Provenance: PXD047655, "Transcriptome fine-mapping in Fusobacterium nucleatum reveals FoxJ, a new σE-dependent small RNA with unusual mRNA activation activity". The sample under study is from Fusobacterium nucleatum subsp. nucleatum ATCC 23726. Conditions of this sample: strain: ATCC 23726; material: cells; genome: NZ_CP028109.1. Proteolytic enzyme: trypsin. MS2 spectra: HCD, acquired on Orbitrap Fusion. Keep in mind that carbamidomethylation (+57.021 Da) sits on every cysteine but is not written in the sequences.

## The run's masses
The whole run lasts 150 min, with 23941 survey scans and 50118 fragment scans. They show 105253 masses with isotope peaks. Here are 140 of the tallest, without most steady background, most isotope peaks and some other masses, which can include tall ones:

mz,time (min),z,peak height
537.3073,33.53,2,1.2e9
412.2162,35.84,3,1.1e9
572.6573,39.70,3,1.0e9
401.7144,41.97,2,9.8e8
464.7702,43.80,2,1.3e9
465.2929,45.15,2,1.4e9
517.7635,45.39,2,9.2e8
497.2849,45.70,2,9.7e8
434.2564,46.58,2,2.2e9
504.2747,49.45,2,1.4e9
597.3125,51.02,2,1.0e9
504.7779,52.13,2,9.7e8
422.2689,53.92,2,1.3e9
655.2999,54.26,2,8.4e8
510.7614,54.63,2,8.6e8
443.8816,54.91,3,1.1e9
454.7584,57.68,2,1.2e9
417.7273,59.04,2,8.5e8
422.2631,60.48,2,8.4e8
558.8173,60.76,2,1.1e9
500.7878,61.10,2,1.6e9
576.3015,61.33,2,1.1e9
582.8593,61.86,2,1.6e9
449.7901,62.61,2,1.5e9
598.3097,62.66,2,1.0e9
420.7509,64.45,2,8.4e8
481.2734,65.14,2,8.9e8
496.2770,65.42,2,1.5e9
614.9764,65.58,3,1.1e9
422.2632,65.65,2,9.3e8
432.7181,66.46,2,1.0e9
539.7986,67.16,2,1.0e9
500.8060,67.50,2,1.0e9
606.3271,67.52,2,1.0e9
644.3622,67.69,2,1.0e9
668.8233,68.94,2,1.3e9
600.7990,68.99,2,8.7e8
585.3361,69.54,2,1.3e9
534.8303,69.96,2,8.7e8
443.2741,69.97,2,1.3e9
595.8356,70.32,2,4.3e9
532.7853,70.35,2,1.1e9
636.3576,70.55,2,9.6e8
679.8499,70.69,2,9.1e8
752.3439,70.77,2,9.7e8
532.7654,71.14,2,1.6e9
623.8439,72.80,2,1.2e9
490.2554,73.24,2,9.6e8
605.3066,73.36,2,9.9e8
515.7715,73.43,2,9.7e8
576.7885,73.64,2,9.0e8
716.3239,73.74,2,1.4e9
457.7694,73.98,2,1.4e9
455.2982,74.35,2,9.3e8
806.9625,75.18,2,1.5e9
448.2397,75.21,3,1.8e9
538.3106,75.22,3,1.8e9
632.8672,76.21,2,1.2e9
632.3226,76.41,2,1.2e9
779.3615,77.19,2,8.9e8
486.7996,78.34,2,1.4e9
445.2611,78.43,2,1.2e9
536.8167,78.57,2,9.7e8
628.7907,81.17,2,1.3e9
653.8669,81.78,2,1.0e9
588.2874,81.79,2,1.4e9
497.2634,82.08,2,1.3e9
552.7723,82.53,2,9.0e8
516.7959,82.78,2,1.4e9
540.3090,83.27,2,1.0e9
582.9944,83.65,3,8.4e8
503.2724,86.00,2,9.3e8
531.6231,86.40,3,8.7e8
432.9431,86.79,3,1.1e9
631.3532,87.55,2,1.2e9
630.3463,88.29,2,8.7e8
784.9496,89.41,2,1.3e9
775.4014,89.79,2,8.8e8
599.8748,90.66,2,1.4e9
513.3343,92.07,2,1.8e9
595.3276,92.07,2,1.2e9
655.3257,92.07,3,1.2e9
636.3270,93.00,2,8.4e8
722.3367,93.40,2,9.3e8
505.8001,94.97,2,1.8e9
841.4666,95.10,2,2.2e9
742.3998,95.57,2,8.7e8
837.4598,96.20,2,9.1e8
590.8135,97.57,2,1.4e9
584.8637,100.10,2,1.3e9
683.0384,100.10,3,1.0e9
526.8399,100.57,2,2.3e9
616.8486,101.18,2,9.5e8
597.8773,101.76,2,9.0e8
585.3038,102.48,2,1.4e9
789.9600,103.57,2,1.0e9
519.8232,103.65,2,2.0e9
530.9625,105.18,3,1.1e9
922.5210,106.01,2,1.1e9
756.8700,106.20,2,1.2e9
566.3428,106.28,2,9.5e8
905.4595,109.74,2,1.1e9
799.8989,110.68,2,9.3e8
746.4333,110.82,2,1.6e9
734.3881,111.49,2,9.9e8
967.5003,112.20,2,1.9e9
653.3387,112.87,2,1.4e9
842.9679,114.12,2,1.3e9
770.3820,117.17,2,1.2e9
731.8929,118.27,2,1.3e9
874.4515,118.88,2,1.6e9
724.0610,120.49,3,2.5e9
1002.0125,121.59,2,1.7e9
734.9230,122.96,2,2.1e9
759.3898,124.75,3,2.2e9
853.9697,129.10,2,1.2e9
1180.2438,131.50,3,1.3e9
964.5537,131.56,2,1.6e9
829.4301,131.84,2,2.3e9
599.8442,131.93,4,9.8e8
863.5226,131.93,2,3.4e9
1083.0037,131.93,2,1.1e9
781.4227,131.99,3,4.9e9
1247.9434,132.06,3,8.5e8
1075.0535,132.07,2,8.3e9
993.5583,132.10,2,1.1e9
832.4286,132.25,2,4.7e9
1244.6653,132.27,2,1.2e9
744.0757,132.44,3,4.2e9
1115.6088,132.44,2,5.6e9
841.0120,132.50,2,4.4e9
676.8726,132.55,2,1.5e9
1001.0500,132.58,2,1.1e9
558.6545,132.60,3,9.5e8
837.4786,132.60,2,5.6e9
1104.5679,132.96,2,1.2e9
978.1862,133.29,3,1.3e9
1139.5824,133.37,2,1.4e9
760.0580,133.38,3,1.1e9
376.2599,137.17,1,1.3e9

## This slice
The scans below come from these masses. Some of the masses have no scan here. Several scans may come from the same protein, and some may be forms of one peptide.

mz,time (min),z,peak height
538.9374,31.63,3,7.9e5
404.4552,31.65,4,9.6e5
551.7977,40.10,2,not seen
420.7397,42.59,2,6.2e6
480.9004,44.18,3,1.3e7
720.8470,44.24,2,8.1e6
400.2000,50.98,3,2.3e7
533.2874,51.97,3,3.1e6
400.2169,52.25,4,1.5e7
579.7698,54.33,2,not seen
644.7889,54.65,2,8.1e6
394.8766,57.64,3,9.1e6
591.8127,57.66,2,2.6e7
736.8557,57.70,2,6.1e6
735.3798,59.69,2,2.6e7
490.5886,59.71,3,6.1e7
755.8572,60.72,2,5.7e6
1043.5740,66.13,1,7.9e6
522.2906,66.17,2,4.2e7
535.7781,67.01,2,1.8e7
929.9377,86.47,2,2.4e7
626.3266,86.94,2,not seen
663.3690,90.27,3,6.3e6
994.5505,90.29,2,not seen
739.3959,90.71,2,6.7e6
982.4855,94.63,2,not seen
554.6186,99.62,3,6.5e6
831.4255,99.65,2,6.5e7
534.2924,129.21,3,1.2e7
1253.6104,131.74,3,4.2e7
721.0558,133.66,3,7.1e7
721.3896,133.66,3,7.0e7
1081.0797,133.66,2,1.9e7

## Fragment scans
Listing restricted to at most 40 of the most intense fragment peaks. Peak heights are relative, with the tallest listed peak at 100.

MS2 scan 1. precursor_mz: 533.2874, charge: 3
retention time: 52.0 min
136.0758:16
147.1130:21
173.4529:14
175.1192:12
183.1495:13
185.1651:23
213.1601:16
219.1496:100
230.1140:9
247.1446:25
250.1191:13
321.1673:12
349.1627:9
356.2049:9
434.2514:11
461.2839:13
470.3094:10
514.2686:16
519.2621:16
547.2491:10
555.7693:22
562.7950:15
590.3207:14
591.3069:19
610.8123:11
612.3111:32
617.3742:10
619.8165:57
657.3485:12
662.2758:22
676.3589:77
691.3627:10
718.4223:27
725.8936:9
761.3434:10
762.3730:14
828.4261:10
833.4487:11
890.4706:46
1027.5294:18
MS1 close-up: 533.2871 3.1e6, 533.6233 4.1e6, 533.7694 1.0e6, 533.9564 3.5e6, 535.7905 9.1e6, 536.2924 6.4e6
Possible peptides:
- FVIGGPHGDTGVTGRK - 0.99
What each peak is: 147.11: y1 | 185.17: internal VI-CO | 213.16: internal VI | 219.15: a2 | 247.14: b2 | 349.16: internal GGPH | 461.28: y4 | 514.27: y10²⁺ | 562.80: y11²⁺ | 591.31: y12²⁺ | 610.81: b13-H2O²⁺ | 617.37: y6 | 619.82: b13²⁺ | 676.36: y14²⁺ | 718.42: y7 | 725.89: y15²⁺ | 833.45: y8 | 890.47: y9 | 1027.53: y10

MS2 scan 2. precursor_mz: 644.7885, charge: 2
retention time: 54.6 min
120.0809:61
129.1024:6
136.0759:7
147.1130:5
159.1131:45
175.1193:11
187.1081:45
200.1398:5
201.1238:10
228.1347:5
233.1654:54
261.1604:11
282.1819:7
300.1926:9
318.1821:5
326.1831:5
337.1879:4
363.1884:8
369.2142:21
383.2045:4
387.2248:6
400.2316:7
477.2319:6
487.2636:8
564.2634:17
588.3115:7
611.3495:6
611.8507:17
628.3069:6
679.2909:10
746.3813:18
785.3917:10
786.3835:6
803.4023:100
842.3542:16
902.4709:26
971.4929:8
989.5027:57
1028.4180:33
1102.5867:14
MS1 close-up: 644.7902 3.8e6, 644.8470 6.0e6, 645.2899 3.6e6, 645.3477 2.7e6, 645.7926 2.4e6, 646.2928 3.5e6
Possible peptides:
- FLGEYDSNSEK - 0.99
What each peak is: 120.08: imm(F) | 129.10: y1-H2O | 136.08: imm(Y) | 147.11: y1 | 233.17: a2 | 261.16: b2 | 318.18: b3 | 363.19: y3 | 477.23: y4 | 564.26: y5 | 679.29: y6 | 842.35: y7 | 1028.42: y9
Apparently also in the isolation window: SVISVGTGTSGPAR, 2+, precursor 644.85. Ions: 175.12: y1 | 187.11: b2 | 300.19: b3 | 387.22: b4 | 400.23: y4 | 487.26: y5 | 588.31: y6 | 746.38: y8 | 803.40: y9 | 902.47: y10 | 989.50: y11 | 1102.59: y12

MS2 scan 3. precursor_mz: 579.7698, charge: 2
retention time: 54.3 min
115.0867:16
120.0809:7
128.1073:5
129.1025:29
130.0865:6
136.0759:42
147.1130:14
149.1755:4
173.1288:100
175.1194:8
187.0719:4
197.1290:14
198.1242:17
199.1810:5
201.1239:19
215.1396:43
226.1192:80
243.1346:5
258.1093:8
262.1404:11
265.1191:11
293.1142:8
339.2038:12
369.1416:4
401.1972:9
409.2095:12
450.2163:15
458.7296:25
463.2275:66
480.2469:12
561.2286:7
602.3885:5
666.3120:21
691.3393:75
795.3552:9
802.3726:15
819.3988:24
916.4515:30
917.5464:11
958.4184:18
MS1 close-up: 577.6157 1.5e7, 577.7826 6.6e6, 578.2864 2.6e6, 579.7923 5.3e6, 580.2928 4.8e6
Possible peptides:
- TVYEGEAFDK - 0.99
What each peak is: 120.08: imm(F) | 129.10: y1-H2O | 130.09: y1-NH3 | 136.08: imm(Y) | 147.11: y1 | 173.13: a2 | 187.07: internal EG | 201.12: b2 | 258.11: internal GEA | 262.14: y2 | 265.12: internal YE-CO | 293.11: internal YE | 409.21: y3 | 480.25: y4 | 666.31: y6 | 795.36: y7 | 958.42: y8

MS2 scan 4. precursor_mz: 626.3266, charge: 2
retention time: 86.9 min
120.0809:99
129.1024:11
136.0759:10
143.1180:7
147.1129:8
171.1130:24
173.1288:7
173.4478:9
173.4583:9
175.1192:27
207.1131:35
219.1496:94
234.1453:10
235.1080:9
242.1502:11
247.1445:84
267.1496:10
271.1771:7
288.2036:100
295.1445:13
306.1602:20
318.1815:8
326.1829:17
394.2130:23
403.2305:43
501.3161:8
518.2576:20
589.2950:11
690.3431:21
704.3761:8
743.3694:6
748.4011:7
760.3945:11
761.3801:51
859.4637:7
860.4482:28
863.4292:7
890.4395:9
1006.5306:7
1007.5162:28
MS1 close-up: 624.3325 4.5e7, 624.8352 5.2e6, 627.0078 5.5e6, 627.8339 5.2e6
Possible peptides:
- IGAFDAGMAALSK - 0.99
What each peak is: 120.08: imm(F) | 129.10: y1-H2O | 143.12: a2 | 147.11: y1 | 171.11: b2 | 234.15: y2 | 242.15: b3 | 748.40: y8 | 863.43: y9
Apparently also in the isolation window: VFFVATANDLR, 2+, precursor 626.84. Ions: 175.12: y1 | 247.14: b2 | 288.20: y2 | 394.21: b3 | 403.23: y3 | 760.39: y7 | 859.46: y8 | 1006.53: y9

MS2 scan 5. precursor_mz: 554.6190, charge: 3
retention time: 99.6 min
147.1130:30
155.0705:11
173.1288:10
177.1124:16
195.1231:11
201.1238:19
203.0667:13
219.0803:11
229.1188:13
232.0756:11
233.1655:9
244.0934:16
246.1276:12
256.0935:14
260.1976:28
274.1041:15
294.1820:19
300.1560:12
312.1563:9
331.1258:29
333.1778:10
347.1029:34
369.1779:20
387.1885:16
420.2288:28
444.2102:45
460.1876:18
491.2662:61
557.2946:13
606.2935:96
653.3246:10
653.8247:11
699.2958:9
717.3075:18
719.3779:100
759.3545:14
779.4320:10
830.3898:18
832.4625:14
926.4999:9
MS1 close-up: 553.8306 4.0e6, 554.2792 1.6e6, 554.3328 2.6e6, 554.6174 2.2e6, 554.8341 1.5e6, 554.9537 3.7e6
Possible peptides:
- ISDQISDAILDACLK - 0.99
What each peak is: 147.11: y1 | 173.13: a2 | 201.12: b2 | 203.07: internal SD | 229.12: internal LD | 232.08: internal AC | 244.09: internal DQ | 256.09: internal SDA-H2O | 260.20: y2 | 274.10: internal SDA | 300.16: internal DAI | 331.13: internal SDQ | 347.10: internal DAC | 387.19: internal ISDA | 420.23: y3 | 444.21: b4 | 460.19: internal LDAC | 491.27: y4 | 557.29: b5 | 606.29: y5 | 719.38: y6 | 759.35: b7 | 830.39: b8 | 832.46: y7

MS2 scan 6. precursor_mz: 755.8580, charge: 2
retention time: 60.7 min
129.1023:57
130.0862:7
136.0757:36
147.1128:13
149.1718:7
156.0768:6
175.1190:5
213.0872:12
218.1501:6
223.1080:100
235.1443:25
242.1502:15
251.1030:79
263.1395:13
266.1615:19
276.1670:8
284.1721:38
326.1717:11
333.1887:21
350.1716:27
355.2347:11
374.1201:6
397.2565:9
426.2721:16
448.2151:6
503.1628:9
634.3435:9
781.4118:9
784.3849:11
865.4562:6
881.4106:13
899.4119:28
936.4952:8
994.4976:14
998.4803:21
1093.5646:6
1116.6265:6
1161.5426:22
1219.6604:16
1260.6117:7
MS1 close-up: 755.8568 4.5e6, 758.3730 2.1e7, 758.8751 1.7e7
Possible peptides:
- SYVYVDEEEIHK - 0.99
What each peak is: 129.10: y1-H2O | 130.09: y1-NH3 | 136.08: imm(Y) | 147.11: y1 | 223.11: a2 | 235.14: internal YV-CO | 251.10: b2 | 263.14: internal YV | 266.16: y2-H2O | 284.17: y2 | 350.17: b3 | 374.12: internal DEE | 397.26: y3 | 503.16: internal DEEE | 784.38: y6 | 899.41: y7 | 998.48: y8 | 1161.54: y9 | 1260.61: y10

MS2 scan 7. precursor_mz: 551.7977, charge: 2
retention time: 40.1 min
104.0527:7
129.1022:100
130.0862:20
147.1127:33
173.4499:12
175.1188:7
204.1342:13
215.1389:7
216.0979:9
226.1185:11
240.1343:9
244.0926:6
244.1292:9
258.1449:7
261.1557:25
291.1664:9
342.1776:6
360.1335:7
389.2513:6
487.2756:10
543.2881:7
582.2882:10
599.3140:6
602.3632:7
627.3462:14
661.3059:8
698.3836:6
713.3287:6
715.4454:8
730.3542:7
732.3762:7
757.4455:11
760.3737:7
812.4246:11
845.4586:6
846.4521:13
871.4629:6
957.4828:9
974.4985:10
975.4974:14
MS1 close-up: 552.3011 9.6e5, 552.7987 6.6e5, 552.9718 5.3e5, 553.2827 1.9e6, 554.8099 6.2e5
Possible peptides:
- EIRIDANSGK - 0.99
What each peak is: 129.10: y1-H2O | 130.09: y1-NH3 | 147.11: y1 | 204.13: y2 | 215.14: a2 | 291.17: y3 | 487.28: y9²⁺ | 543.29: prec-NH3²⁺ | 627.35: b5 | 698.38: b6 | 812.42: b7
Apparently also in the isolation window: KELNNMINK, 2+, precursor 552.30. Ions: 258.14: b2 | 261.16: y2 | 599.31: b5 | 730.35: b6 | 846.45: y7 | 957.48: b8 | 975.50: y8

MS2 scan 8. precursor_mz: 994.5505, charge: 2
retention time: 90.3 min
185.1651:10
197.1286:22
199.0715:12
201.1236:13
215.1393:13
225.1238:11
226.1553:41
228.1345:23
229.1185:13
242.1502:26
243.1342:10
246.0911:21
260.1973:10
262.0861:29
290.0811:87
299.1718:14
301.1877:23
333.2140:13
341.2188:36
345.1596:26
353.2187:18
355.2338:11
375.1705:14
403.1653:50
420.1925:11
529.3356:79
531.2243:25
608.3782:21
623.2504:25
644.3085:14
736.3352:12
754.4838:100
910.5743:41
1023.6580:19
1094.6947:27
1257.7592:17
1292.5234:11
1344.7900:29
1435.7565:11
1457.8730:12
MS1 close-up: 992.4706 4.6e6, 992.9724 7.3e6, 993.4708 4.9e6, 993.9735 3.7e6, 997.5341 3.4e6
Possible peptides:
- CEIQLSYAIGVPKPVSVK - 0.99
What each peak is: 197.13: internal VP | 201.12: internal LS | 215.14: internal EI-CO | 225.12: internal EI-H2O | 226.16: internal PK | 242.15: internal IQ | 243.13: internal EI | 262.09: a2 | 290.08: b2 | 333.21: y3 | 341.22: internal AIGV | 355.23: internal IQL | 375.17: a3 | 403.17: b3 | 529.34: y5 | 531.22: b4 | 608.38: internal PKPVSV | 644.31: b5 | 754.48: y7 | 910.57: y9 | 1023.66: y10 | 1094.69: y11 | 1257.76: y12 | 1344.79: y13 | 1457.87: y14

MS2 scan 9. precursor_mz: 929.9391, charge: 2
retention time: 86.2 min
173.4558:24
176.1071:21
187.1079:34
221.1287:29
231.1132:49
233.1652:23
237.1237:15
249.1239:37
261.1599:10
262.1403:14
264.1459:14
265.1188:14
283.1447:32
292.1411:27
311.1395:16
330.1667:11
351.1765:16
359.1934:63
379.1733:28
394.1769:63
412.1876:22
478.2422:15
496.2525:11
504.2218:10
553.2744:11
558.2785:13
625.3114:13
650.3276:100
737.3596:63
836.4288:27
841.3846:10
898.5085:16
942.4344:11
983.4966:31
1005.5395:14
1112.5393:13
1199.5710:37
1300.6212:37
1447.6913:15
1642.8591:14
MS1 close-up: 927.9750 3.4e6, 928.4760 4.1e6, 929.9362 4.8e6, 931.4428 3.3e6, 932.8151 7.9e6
Possible peptides:
- FTYFTSEFVSPGHPDK - 0.99
What each peak is: 187.11: internal VS | 221.13: a2 | 231.11: b2-H2O | 237.12: internal TY-CO | 249.12: b2 | 262.14: y2 | 265.12: internal TY | 283.14: internal YF-CO | 292.14: internal PGH | 311.14: internal YF | 359.19: y3 | 379.17: internal SPGH | 394.18: b3-H2O | 412.19: b3 | 478.24: y4-H2O | 496.25: y4 | 504.22: internal PGHPD | 553.27: y5 | 650.33: y6 | 737.36: y7 | 836.43: y8 | 983.50: y9 | 1112.54: y10 | 1199.57: y11 | 1300.62: y12 | 1447.69: y13

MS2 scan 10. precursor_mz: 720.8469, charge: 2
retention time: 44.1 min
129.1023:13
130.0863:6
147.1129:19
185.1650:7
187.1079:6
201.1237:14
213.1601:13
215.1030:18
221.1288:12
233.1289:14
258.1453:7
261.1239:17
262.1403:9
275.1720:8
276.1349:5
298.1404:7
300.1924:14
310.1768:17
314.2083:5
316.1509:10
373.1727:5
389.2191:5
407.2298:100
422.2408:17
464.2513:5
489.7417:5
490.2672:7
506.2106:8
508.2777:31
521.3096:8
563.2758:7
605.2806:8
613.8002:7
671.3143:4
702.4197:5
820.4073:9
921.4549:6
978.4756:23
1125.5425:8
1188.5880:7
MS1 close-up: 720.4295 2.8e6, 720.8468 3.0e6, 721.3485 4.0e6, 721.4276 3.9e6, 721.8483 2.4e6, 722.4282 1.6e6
Possible peptides:
- VDTFGTSKVDEDK - 0.99
What each peak is: 129.10: y1-H2O | 130.09: y1-NH3 | 147.11: y1 | 187.11: a2 | 215.10: b2 | 262.14: y2 | 298.14: b3-H2O | 316.15: b3 | 373.17: y3-H2O | 489.74: y9²⁺ | 506.21: y4 | 563.28: y10²⁺ | 605.28: y5 | 613.80: y11²⁺ | 671.31: y12²⁺ | 820.41: y7 | 921.45: y8 | 978.48: y9 | 1125.54: y10

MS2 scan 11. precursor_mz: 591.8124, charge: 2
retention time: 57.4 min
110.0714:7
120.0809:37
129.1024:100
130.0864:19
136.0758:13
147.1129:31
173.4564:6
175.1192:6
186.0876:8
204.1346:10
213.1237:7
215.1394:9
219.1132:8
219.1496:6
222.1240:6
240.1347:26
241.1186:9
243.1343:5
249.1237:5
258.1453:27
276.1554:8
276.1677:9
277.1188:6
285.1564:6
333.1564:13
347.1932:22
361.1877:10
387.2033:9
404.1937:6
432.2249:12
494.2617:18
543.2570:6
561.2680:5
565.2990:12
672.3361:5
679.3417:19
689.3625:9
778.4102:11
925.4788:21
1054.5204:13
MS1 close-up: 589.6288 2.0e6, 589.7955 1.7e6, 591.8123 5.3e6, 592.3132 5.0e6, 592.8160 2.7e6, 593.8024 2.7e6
Possible peptides:
- KEFVNAFAEK - 0.99
What each peak is: 120.08: imm(F) | 129.10: y1-H2O | 130.09: y1-NH3 | 147.11: y1 | 186.09: internal NA | 219.11: internal AF | 240.13: b2-H2O | 241.12: b2-NH3 | 249.12: internal EF-CO | 258.15: b2 | 276.16: y2 | 277.12: internal EF | 285.16: internal VNA | 333.16: internal NAF | 347.19: y3 | 361.19: internal FVN | 387.20: b3-H2O | 404.19: internal NAFA | 432.22: internal FVNA | 494.26: y4 | 565.30: y5 | 672.34: b6-NH3 | 679.34: y6 | 689.36: b6 | 778.41: y7 | 925.48: y8 | 1054.52: y9

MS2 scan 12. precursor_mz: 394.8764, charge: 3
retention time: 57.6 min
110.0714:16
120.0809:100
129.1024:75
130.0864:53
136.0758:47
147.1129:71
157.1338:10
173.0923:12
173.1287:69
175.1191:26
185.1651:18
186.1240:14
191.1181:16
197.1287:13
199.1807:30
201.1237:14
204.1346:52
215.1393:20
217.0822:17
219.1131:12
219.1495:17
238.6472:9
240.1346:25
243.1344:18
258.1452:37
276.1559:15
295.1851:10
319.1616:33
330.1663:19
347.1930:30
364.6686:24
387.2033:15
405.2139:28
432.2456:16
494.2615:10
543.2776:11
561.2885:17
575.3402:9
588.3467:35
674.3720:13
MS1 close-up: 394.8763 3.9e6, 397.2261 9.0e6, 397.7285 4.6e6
The same neutral mass as scan 11, at another charge and at about the same time. Shared peaks include scan 11's b2, y1, y2, y3 and y4.
Possible peptides:
- KEFVNAFAEK - 0.99
What each peak is: 120.08: imm(F) | 129.10: y1-H2O | 130.09: y1-NH3 | 147.11: y1 | 240.13: b2-H2O | 258.15: b2 | 276.16: y2 | 330.17: y3-NH3 | 347.19: y3 | 387.20: b3-H2O | 405.21: b3 | 494.26: y4

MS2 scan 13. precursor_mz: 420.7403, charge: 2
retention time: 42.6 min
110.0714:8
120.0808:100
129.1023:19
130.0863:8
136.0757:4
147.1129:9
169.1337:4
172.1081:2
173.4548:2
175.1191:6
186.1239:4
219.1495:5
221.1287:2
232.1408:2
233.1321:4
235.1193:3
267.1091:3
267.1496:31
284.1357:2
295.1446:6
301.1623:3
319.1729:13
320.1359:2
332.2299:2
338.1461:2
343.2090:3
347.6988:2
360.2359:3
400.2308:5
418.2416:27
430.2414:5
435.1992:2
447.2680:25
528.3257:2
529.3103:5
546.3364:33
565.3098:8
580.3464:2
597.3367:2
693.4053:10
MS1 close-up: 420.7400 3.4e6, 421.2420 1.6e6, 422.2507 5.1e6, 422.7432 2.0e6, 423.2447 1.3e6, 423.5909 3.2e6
Possible peptides:
- FFVSGRK - 0.90
What each peak is: 120.08: imm(F) | 129.10: y1-H2O | 130.09: y1-NH3 | 147.11: y1 | 267.15: a2 | 295.14: b2 | 301.16: internal SGR | 343.21: y3-NH3 | 360.24: y3 | 400.23: internal VSGR | 430.24: y4-NH3 | 447.27: y4 | 528.33: y5-H2O | 529.31: y5-NH3 | 546.34: y5 | 693.41: y6

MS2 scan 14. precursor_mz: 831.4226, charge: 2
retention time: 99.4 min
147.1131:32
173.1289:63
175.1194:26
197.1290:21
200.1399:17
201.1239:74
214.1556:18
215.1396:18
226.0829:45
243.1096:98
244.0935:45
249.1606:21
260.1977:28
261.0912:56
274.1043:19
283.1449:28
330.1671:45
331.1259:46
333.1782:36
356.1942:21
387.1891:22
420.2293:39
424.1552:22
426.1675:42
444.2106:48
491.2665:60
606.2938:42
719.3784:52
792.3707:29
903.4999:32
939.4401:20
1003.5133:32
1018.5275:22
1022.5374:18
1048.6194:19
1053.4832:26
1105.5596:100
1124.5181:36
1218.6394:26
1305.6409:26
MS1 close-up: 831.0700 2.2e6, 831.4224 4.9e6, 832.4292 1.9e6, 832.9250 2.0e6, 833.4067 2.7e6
Same neutral mass as scan 5, at another charge and at about the same time. Shared peaks include that scan's b2, b4, y1, y2, y3, y4, y5 and y6.
Possible peptides:
- ISDQISDAILDACLK - 0.99
What each peak is: 147.11: y1 | 173.13: a2 | 201.12: b2 | 244.09: internal DQ | 260.20: y2 | 274.10: internal SDA | 331.13: internal SDQ | 387.19: internal ISDA | 420.23: y3 | 444.21: b4 | 491.27: y4 | 606.29: y5 | 719.38: y6 | 903.50: y8 | 1018.53: y9 | 1105.56: y10 | 1218.64: y11

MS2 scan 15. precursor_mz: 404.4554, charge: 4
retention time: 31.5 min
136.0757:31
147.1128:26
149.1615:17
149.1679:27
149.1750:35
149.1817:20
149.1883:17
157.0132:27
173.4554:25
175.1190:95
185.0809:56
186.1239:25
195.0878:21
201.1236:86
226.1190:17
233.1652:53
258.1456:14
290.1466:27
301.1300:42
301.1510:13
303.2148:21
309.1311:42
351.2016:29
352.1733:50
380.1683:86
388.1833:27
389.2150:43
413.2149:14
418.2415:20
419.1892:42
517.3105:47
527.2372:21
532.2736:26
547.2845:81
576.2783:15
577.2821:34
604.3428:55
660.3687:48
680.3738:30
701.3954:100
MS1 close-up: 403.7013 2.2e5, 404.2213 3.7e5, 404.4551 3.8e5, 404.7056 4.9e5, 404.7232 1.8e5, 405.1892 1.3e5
Possible peptides:
- HGGGAFSGKDPSKVDR - 0.99
What each peak is: 175.12: y1 | 195.09: b2 | 290.15: y2 | 301.15: internal GKD | 309.13: b4 | 351.20: y6²⁺ | 352.17: a5 | 380.17: b5 | 388.18: internal SGKD | 389.22: y3 | 517.31: y4 | 527.24: b6 | 604.34: y5 | 701.40: y6

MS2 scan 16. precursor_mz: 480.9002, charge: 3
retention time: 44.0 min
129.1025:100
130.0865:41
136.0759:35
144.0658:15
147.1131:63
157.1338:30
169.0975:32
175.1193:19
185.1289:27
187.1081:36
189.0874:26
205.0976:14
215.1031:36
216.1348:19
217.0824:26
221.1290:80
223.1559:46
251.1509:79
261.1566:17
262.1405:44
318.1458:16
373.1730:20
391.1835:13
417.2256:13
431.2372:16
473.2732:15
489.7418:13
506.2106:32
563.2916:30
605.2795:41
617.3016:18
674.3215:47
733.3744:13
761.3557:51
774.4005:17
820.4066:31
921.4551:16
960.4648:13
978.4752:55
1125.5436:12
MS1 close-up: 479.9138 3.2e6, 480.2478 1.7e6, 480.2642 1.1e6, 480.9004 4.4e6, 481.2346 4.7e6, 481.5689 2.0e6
The same neutral mass as scan 10, at another charge and at about the same time. Shared peaks include scan 10's y2, y4, y5, y7, y8, y9, y9²⁺ and y10.
Possible peptides:
- VDTFGTSKVDEDK - 0.99
What each peak is: 129.10: y1-H2O | 130.09: y1-NH3 | 147.11: y1 | 187.11: a2 | 215.10: b2 | 262.14: y2 | 373.17: y3-H2O | 391.18: y3 | 489.74: y9²⁺ | 506.21: y4 | 605.28: y5 | 733.37: y6 | 820.41: y7 | 921.46: y8 | 960.46: y9-H2O | 978.48: y9 | 1125.54: y10
Apparently also in the isolation window: HLPSQLSGGEQQR, 3+, precursor 479.58. Ions: 175.12: y1 | 251.15: b2 | 431.24: y3 | 563.29: b5 | 617.30: y5 | 674.32: y6 | 761.36: y7

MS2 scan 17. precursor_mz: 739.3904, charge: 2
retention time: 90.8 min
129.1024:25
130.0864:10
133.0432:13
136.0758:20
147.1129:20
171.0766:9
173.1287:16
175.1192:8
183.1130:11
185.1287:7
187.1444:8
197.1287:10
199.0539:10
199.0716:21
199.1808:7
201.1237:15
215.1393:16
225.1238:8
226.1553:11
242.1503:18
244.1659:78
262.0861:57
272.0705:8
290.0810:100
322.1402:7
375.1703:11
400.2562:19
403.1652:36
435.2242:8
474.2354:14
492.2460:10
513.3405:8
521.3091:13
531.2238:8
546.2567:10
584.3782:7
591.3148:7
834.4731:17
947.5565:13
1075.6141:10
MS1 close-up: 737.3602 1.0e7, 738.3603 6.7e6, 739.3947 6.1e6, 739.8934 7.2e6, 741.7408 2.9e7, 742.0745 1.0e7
Relative to scan 8, this peptide measures about 510.32 Da lighter. The peaks in common include that scan's b2, b3 and b4. Moved by the same mass: scan 8's y7 to 244.17 (y2 here), y9 to 400.26 (y4 here), y10 to 513.34 (y5 here), y11 to 584.38 (y6 here), y13 to 834.47 (y8 here).
Possible peptides:
- CEIQLSYAIGVPK - 0.99
What each peak is: 129.10: y1-H2O | 130.09: y1-NH3 | 133.04: a1 | 136.08: imm(Y) | 147.11: y1 | 173.13: internal LS-CO | 183.11: internal LS-H2O | 185.13: internal AI | 197.13: internal VP | 201.12: internal LS | 226.16: y2-H2O | 242.15: internal IQ | 244.17: y2 | 262.09: a2 | 272.07: b2-H2O | 290.08: b2 | 322.14: internal SYA | 375.17: a3 | 400.26: y4 | 403.17: b3 | 435.22: internal LSYA | 492.25: internal QLSY | 513.34: y5 | 531.22: b4 | 584.38: y6 | 834.47: y8 | 947.56: y9 | 1075.61: y10

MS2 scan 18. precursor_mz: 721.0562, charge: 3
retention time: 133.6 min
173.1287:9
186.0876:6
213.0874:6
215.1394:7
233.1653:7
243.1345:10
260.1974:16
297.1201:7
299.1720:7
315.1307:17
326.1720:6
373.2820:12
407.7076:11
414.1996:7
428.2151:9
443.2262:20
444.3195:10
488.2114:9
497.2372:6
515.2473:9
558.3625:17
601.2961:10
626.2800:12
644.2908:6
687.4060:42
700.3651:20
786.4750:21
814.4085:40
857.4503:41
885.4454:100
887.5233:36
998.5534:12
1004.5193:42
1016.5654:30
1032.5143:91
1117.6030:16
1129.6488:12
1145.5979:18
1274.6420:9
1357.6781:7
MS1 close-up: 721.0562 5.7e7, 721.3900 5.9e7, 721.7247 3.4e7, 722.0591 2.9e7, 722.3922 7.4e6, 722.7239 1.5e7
Possible peptides:
- DSERLVNAFLETVENALLK - 0.99
What each peak is: 186.09: internal NA | 215.14: internal LE-CO | 243.13: internal LE | 260.20: y2 | 297.12: internal ENA-H2O | 299.17: internal NAL | 315.13: internal ENA | 373.28: y3 | 407.71: b7²⁺ | 414.20: internal VENA | 428.22: internal ENAL | 443.23: b8²⁺ | 444.32: y4 | 488.21: b4 | 558.36: y5 | 601.30: b5 | 687.41: y6 | 700.37: b6 | 786.48: y7 | 814.41: b7 | 857.45: a8 | 885.45: b8 | 887.52: y8 | 998.55: y9-H2O | 1004.52: a9 | 1016.57: y9 | 1032.51: b9 | 1117.60: a10 | 1129.65: y10 | 1145.60: b10 | 1274.64: b11 | 1357.68: b12-H2O

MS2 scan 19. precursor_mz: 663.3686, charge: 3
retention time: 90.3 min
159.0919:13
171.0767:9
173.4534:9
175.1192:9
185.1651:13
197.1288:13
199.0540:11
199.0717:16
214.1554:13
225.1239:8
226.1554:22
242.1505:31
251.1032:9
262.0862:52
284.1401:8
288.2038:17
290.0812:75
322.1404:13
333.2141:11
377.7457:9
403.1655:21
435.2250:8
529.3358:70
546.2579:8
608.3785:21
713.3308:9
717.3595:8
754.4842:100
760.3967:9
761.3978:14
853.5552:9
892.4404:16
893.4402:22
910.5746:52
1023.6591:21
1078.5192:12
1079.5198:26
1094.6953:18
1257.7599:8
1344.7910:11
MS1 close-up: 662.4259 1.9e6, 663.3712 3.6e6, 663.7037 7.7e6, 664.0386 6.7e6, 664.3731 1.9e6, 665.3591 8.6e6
Same neutral mass as scan 8, in a different charge state and at about the same time. Shared peaks include scan 8's y3, y5, y7, y9, y10, y11, y12 and y13.
Possible peptides:
- CEIQLSYAIGVPKPVSVK - 0.99
What each peak is: 197.13: internal VP | 214.16: internal IQ-CO | 226.16: internal PK | 242.15: internal IQ | 251.10: internal SY | 262.09: a2 | 290.08: b2 | 322.14: internal SYA | 333.21: y3 | 377.75: y7²⁺ | 403.17: b3 | 435.23: internal LSYA | 529.34: y5 | 608.38: internal PKPVSV | 713.33: b6-H2O | 754.48: y7 | 853.56: y8 | 910.57: y9 | 1023.66: y10 | 1078.52: b9 | 1094.70: y11 | 1257.76: y12 | 1344.79: y13

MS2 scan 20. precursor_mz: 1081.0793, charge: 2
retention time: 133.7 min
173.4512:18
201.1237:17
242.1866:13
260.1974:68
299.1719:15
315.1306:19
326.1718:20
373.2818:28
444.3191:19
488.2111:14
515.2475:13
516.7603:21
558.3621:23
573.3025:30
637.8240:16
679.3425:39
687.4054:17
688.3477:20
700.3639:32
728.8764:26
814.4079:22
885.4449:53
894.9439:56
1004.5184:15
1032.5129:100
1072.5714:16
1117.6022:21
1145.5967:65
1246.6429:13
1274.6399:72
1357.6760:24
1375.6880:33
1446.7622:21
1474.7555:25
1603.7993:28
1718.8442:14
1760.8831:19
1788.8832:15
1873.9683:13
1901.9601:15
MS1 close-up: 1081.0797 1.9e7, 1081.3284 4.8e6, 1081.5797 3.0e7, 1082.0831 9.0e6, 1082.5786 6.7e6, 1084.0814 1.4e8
Same neutral mass as scan 18, in a different charge state and at about the same time. Shared peaks include scan 18's b9, b10, b11, y2, y3, y4, y5 and y6.
Possible peptides:
- DSERLVNAFLETVENALLK - 0.99
What each peak is: 201.12: internal TV | 242.19: y2-H2O | 260.20: y2 | 299.17: internal NAL | 315.13: internal ENA | 373.28: y3 | 444.32: y4 | 488.21: b4 | 516.76: b9²⁺ | 558.36: y5 | 573.30: b10²⁺ | 637.82: b11²⁺ | 679.34: b12-H2O²⁺ | 687.41: y6 | 688.35: b12²⁺ | 700.36: b6 | 728.88: b13-H2O²⁺ | 814.41: b7 | 885.44: b8 | 894.94: b16²⁺ | 1004.52: a9 | 1032.51: b9 | 1072.57: prec-NH3²⁺ | 1117.60: a10 | 1145.60: b10 | 1246.64: a11 | 1274.64: b11 | 1357.68: b12-H2O | 1375.69: b12 | 1446.76: a13 | 1474.76: b13 | 1603.80: b14 | 1760.88: a16 | 1788.88: b16 | 1873.97: a17 | 1901.96: b17

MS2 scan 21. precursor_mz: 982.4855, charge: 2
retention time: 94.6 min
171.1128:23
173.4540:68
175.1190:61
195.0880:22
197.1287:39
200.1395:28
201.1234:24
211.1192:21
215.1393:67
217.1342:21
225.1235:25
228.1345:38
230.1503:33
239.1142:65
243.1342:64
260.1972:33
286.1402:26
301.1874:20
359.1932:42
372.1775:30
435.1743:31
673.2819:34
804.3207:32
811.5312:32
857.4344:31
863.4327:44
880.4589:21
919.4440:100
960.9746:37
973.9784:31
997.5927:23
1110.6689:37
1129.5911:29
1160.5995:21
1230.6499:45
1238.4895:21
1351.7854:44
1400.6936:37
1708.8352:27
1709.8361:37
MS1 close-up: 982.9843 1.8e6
Possible peptides: unidentified

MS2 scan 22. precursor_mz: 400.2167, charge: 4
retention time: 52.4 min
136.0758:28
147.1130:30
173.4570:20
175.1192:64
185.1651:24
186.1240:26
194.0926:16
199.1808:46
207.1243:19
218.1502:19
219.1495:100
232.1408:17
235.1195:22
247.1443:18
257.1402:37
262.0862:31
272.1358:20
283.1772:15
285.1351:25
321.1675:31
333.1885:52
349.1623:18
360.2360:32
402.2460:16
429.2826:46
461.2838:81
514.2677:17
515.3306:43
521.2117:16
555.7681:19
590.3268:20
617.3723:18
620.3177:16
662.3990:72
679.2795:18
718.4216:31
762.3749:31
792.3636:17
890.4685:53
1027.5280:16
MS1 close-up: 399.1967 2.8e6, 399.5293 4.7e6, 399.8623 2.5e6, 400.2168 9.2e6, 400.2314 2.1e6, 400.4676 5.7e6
Same neutral mass as scan 1, in a different charge state and at about the same time. The peaks in common include that scan's b2, y1, y4, y6, y7, y9, y10 and y10²⁺.
Possible peptides:
- FVIGGPHGDTGVTGRK - 0.99
What each peak is: 147.11: y1 | 219.15: a2 | 247.14: b2 | 349.16: internal GGPH | 360.24: y3 | 461.28: y4 | 514.27: y10²⁺ | 617.37: y6 | 718.42: y7 | 890.47: y9 | 1027.53: y10

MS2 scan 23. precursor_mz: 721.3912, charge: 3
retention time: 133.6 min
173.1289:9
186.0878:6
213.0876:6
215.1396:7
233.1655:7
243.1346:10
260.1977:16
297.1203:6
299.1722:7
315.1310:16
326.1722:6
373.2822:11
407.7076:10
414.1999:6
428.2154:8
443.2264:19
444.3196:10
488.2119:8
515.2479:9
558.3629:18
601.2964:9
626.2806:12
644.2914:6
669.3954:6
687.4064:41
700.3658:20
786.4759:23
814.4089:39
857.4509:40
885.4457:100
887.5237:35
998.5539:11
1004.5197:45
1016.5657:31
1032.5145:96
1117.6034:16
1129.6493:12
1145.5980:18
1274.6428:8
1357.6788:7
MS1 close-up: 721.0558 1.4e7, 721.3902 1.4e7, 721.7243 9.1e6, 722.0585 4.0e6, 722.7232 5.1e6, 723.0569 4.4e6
Possible peptides:
- DSERLVNAFLETVENALLK via the M+1 peak - 0.99
What each peak is: 186.09: internal NA | 215.14: internal LE-CO | 243.13: internal LE | 260.20: y2 | 297.12: internal ENA-H2O | 299.17: internal NAL | 315.13: internal ENA | 373.28: y3 | 407.71: b7²⁺ | 414.20: internal VENA | 428.22: internal ENAL | 443.23: b8²⁺ | 444.32: y4 | 488.21: b4 | 558.36: y5 | 601.30: b5 | 669.40: y6-H2O | 687.41: y6 | 700.37: b6 | 786.48: y7 | 814.41: b7 | 857.45: a8 | 885.45: b8 | 887.52: y8 | 998.55: y9-H2O | 1004.52: a9 | 1016.57: y9 | 1032.51: b9 | 1117.60: a10 | 1129.65: y10 | 1145.60: b10 | 1274.64: b11 | 1357.68: b12-H2O

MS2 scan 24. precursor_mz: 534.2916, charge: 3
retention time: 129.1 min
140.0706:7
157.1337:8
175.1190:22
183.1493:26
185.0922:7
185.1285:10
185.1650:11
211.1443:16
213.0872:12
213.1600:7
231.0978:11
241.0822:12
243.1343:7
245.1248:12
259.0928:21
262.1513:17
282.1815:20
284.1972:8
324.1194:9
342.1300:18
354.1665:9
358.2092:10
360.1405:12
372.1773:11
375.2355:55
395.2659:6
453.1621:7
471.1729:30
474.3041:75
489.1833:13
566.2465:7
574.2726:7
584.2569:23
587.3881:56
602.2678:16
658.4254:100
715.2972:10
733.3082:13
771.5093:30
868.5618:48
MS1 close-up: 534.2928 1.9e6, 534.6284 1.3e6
Possible peptides:
- ETEELMPLALVLSR - 0.99
What each peak is: 157.13: internal LA-CO | 175.12: y1 | 183.15: internal PL-CO | 185.13: internal LA | 185.17: internal LV-CO | 211.14: internal PL | 213.09: b2-H2O | 213.16: internal LV | 231.10: b2 | 241.08: internal EE-H2O | 243.13: internal EL | 245.12: y2-NH3 | 259.09: internal EE | 262.15: y2 | 282.18: internal PLA | 284.20: internal ALV | 342.13: b3-H2O | 354.17: internal EEL-H2O | 358.21: y3-NH3 | 360.14: b3 | 372.18: internal EEL | 375.24: y3 | 395.27: internal PLAL | 471.17: b4-H2O | 474.30: y4 | 489.18: b4 | 574.27: a5 | 584.26: b5-H2O | 587.39: y5 | 602.27: b5 | 658.43: y6 | 715.30: b6-H2O | 733.31: b6 | 771.51: y7 | 868.56: y8

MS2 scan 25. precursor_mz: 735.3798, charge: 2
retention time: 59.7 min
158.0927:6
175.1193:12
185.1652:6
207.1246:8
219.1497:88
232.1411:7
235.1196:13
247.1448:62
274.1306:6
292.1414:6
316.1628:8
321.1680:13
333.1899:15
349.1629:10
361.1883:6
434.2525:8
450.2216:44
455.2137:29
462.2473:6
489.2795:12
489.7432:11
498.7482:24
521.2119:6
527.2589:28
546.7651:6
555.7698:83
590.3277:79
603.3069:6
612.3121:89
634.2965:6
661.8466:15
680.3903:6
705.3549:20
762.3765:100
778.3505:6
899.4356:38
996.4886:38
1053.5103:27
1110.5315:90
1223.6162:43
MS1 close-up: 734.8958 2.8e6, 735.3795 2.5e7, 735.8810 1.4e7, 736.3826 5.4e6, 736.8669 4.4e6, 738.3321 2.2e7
Against scan 22, this peptide measures about 128.09 Da lighter. The peaks in common include scan 22's b2. Shifted by that mass: that scan's y3 to 232.14 (y2 here), y4 to 333.19 (y3 here), y6 to 489.28 (y5 here), y7 to 590.33 (y6 here), y9 to 762.38 (y8 here).
Possible peptides:
- FVIGGPHGDTGVTGR - 0.99
What each peak is: 158.09: y1-NH3 | 175.12: y1 | 207.12: internal PH-CO | 219.15: a2 | 232.14: y2 | 235.12: internal PH | 247.14: b2 | 292.14: internal GPH | 316.16: y3-NH3 | 333.19: y3 | 349.16: internal GGPH | 450.22: y9²⁺ | 489.28: y5 | 489.74: y10-H2O²⁺ | 498.75: y10²⁺ | 527.26: y11²⁺ | 546.77: y12-H2O²⁺ | 555.77: y12²⁺ | 590.33: y6 | 603.31: y13-H2O²⁺ | 612.31: y13²⁺ | 661.85: y14²⁺ | 705.35: y7 | 762.38: y8 | 899.44: y9 | 996.49: y10 | 1053.51: y11 | 1110.53: y12 | 1223.62: y13

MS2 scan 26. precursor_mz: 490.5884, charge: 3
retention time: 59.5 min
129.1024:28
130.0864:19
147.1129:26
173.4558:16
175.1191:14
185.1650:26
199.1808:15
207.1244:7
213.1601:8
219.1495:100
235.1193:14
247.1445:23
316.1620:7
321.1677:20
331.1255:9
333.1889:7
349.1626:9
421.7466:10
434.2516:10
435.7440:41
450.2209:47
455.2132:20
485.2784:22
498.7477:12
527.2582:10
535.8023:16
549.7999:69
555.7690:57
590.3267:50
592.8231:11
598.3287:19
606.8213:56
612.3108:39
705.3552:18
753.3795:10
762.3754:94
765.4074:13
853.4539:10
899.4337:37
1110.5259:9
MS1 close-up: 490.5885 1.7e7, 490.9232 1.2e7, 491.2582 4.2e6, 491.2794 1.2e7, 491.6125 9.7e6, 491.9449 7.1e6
The same neutral mass as scan 25, at another charge and at about the same time. Shared peaks include scan 25's y8, y9, y9²⁺, y10²⁺, y11²⁺, y12, y12²⁺ and y13²⁺.
Possible peptides:
- FVIGGPHGDTGVTGR - 0.99
What each peak is: 175.12: y1 | 185.17: internal VI-CO | 207.12: internal PH-CO | 213.16: internal VI | 219.15: a2 | 235.12: internal PH | 247.14: b2 | 316.16: y3-NH3 | 331.13: internal GDTG | 333.19: y3 | 349.16: internal GGPH | 450.22: y9²⁺ | 498.75: y10²⁺ | 527.26: y11²⁺ | 555.77: y12²⁺ | 590.33: y6 | 612.31: y13²⁺ | 705.36: y7 | 762.38: y8 | 765.41: b8 | 899.43: y9 | 1110.53: y12

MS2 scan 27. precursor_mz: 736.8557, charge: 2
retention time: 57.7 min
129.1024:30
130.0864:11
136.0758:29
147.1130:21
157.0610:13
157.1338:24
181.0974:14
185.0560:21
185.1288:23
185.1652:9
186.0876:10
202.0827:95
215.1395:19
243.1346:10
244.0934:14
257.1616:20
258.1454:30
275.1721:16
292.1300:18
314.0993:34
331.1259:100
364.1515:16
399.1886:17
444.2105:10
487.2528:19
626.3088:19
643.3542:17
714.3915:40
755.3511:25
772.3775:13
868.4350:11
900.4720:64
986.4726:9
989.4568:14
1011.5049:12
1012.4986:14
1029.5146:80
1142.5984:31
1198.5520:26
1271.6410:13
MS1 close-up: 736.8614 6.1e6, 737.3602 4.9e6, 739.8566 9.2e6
Possible peptides:
- SNEIEWARPDQK - 0.90
What each peak is: 129.10: y1-H2O | 130.09: y1-NH3 | 147.11: y1 | 185.06: b2-NH3 | 202.08: b2 | 215.14: internal EI-CO | 243.13: internal EI | 244.09: internal NE | 257.16: y2-H2O | 258.15: y2-NH3 | 275.17: y2 | 314.10: b3-NH3 | 331.13: b3 | 444.21: b4 | 487.25: y4 | 643.35: y5 | 714.39: y6 | 900.47: y7 | 986.47: b8 | 1011.50: y8-H2O | 1029.51: y8 | 1142.60: y9 | 1198.55: b10 | 1271.64: y10

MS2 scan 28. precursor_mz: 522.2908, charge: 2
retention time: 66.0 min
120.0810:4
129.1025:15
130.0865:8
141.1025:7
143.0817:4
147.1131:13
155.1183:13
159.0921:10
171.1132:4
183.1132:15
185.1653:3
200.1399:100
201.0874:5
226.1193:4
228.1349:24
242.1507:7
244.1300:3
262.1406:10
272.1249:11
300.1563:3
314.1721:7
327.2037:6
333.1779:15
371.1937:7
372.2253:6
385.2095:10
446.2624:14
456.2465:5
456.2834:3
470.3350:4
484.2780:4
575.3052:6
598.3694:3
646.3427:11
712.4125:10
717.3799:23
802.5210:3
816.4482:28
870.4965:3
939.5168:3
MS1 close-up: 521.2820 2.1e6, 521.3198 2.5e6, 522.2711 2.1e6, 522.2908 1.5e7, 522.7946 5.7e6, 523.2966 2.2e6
Possible peptides:
- NIVAAELADK - 0.99
What each peak is: 129.10: y1-H2O | 130.09: y1-NH3 | 143.08: internal AA | 147.11: y1 | 171.11: internal VA | 200.14: a2 | 201.09: internal AE | 228.13: b2 | 242.15: internal VAA | 244.13: y2-H2O | 262.14: y2 | 272.12: internal AAE | 300.16: internal LAD | 314.17: internal AEL | 327.20: b3 | 333.18: y3 | 371.19: internal VAAE | 385.21: internal AAEL | 446.26: y4 | 575.31: y5 | 646.34: y6 | 717.38: y7 | 816.45: y8

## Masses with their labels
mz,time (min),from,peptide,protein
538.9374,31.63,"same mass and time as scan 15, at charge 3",HGGGAFSGKDPSKVDR,metK
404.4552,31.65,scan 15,HGGGAFSGKDPSKVDR,metK
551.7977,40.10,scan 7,EIRIDANSGK,Peptidase propeptide and YPEB domain protein (D5RAJ2)
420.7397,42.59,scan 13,FFVSGRK,-
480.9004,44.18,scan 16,VDTFGTSKVDEDK,metK
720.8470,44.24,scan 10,VDTFGTSKVDEDK,metK
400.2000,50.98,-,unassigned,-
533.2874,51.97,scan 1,FVIGGPHGDTGVTGRK,metK
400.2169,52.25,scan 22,FVIGGPHGDTGVTGRK,metK
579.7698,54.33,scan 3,TVYEGEAFDK,Peptidase propeptide and YPEB domain protein (D5RAJ2)
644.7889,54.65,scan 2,FLGEYDSNSEK,C4-dicarboxylate anaerobic carrier (D5RCY4)
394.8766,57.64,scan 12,KEFVNAFAEK,hupA
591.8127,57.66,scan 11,KEFVNAFAEK,hupA
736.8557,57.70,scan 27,SNEIEWARPDQK,metK
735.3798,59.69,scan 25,FVIGGPHGDTGVTGR,metK
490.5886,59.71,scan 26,FVIGGPHGDTGVTGR,metK
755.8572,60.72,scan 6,SYVYVDEEEIHK,C4-dicarboxylate anaerobic carrier (D5RCY4)
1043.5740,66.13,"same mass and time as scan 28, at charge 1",NIVAAELADK,metK
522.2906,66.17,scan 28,NIVAAELADK,metK
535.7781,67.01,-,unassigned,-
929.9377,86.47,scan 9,FTYFTSEFVSPGHPDK,metK
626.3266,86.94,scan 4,IGAFDAGMAALSK,C4-dicarboxylate anaerobic carrier (D5RCY4)
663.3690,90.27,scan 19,CEIQLSYAIGVPKPVSVK,metK
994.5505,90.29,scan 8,CEIQLSYAIGVPKPVSVK,metK
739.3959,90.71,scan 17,CEIQLSYAIGVPK,metK
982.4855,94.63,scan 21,unassigned,-
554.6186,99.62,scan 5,ISDQISDAILDACLK,metK
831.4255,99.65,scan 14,ISDQISDAILDACLK,metK
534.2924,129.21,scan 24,ETEELMPLALVLSR,metK
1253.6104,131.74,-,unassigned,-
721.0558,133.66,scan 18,DSERLVNAFLETVENALLK,hupA
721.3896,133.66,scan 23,DSERLVNAFLETVENALLK via the M+1 peak,hupA
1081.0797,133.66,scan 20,DSERLVNAFLETVENALLK,hupA

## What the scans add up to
- Scans 1, 5, 8, 9, 10, 14, 15, 16, 17, 19, 22, 24, 25, 26, 27 and 28: 11 peptides of S-adenosylmethionine synthase (metK, Q8RGE5). These scans cover residues 4-34, 124-137, 149-160, 227-242, 254-269 and 281-321 of its 383 residues.
- Scans 2, 4 and 6: 3 peptides of C4-dicarboxylate anaerobic carrier (HMPREF0397_1069, D5RCY4). These scans cover residues 139-151, 271-282 and 284-294 of its 505 residues.
- Scans 3 and 7: 2 peptides of Peptidase propeptide and YPEB domain protein (HMPREF0397_0227, D5RAJ2). These scans cover residues 54-63 and 141-150 of its 158 residues.
- Scans 11, 12, 18, 20 and 23: 2 peptides of DNA-binding protein HU 1 (hupA, D5RAC4). These scans cover residues 4-13 and 20-38 of its 102 residues.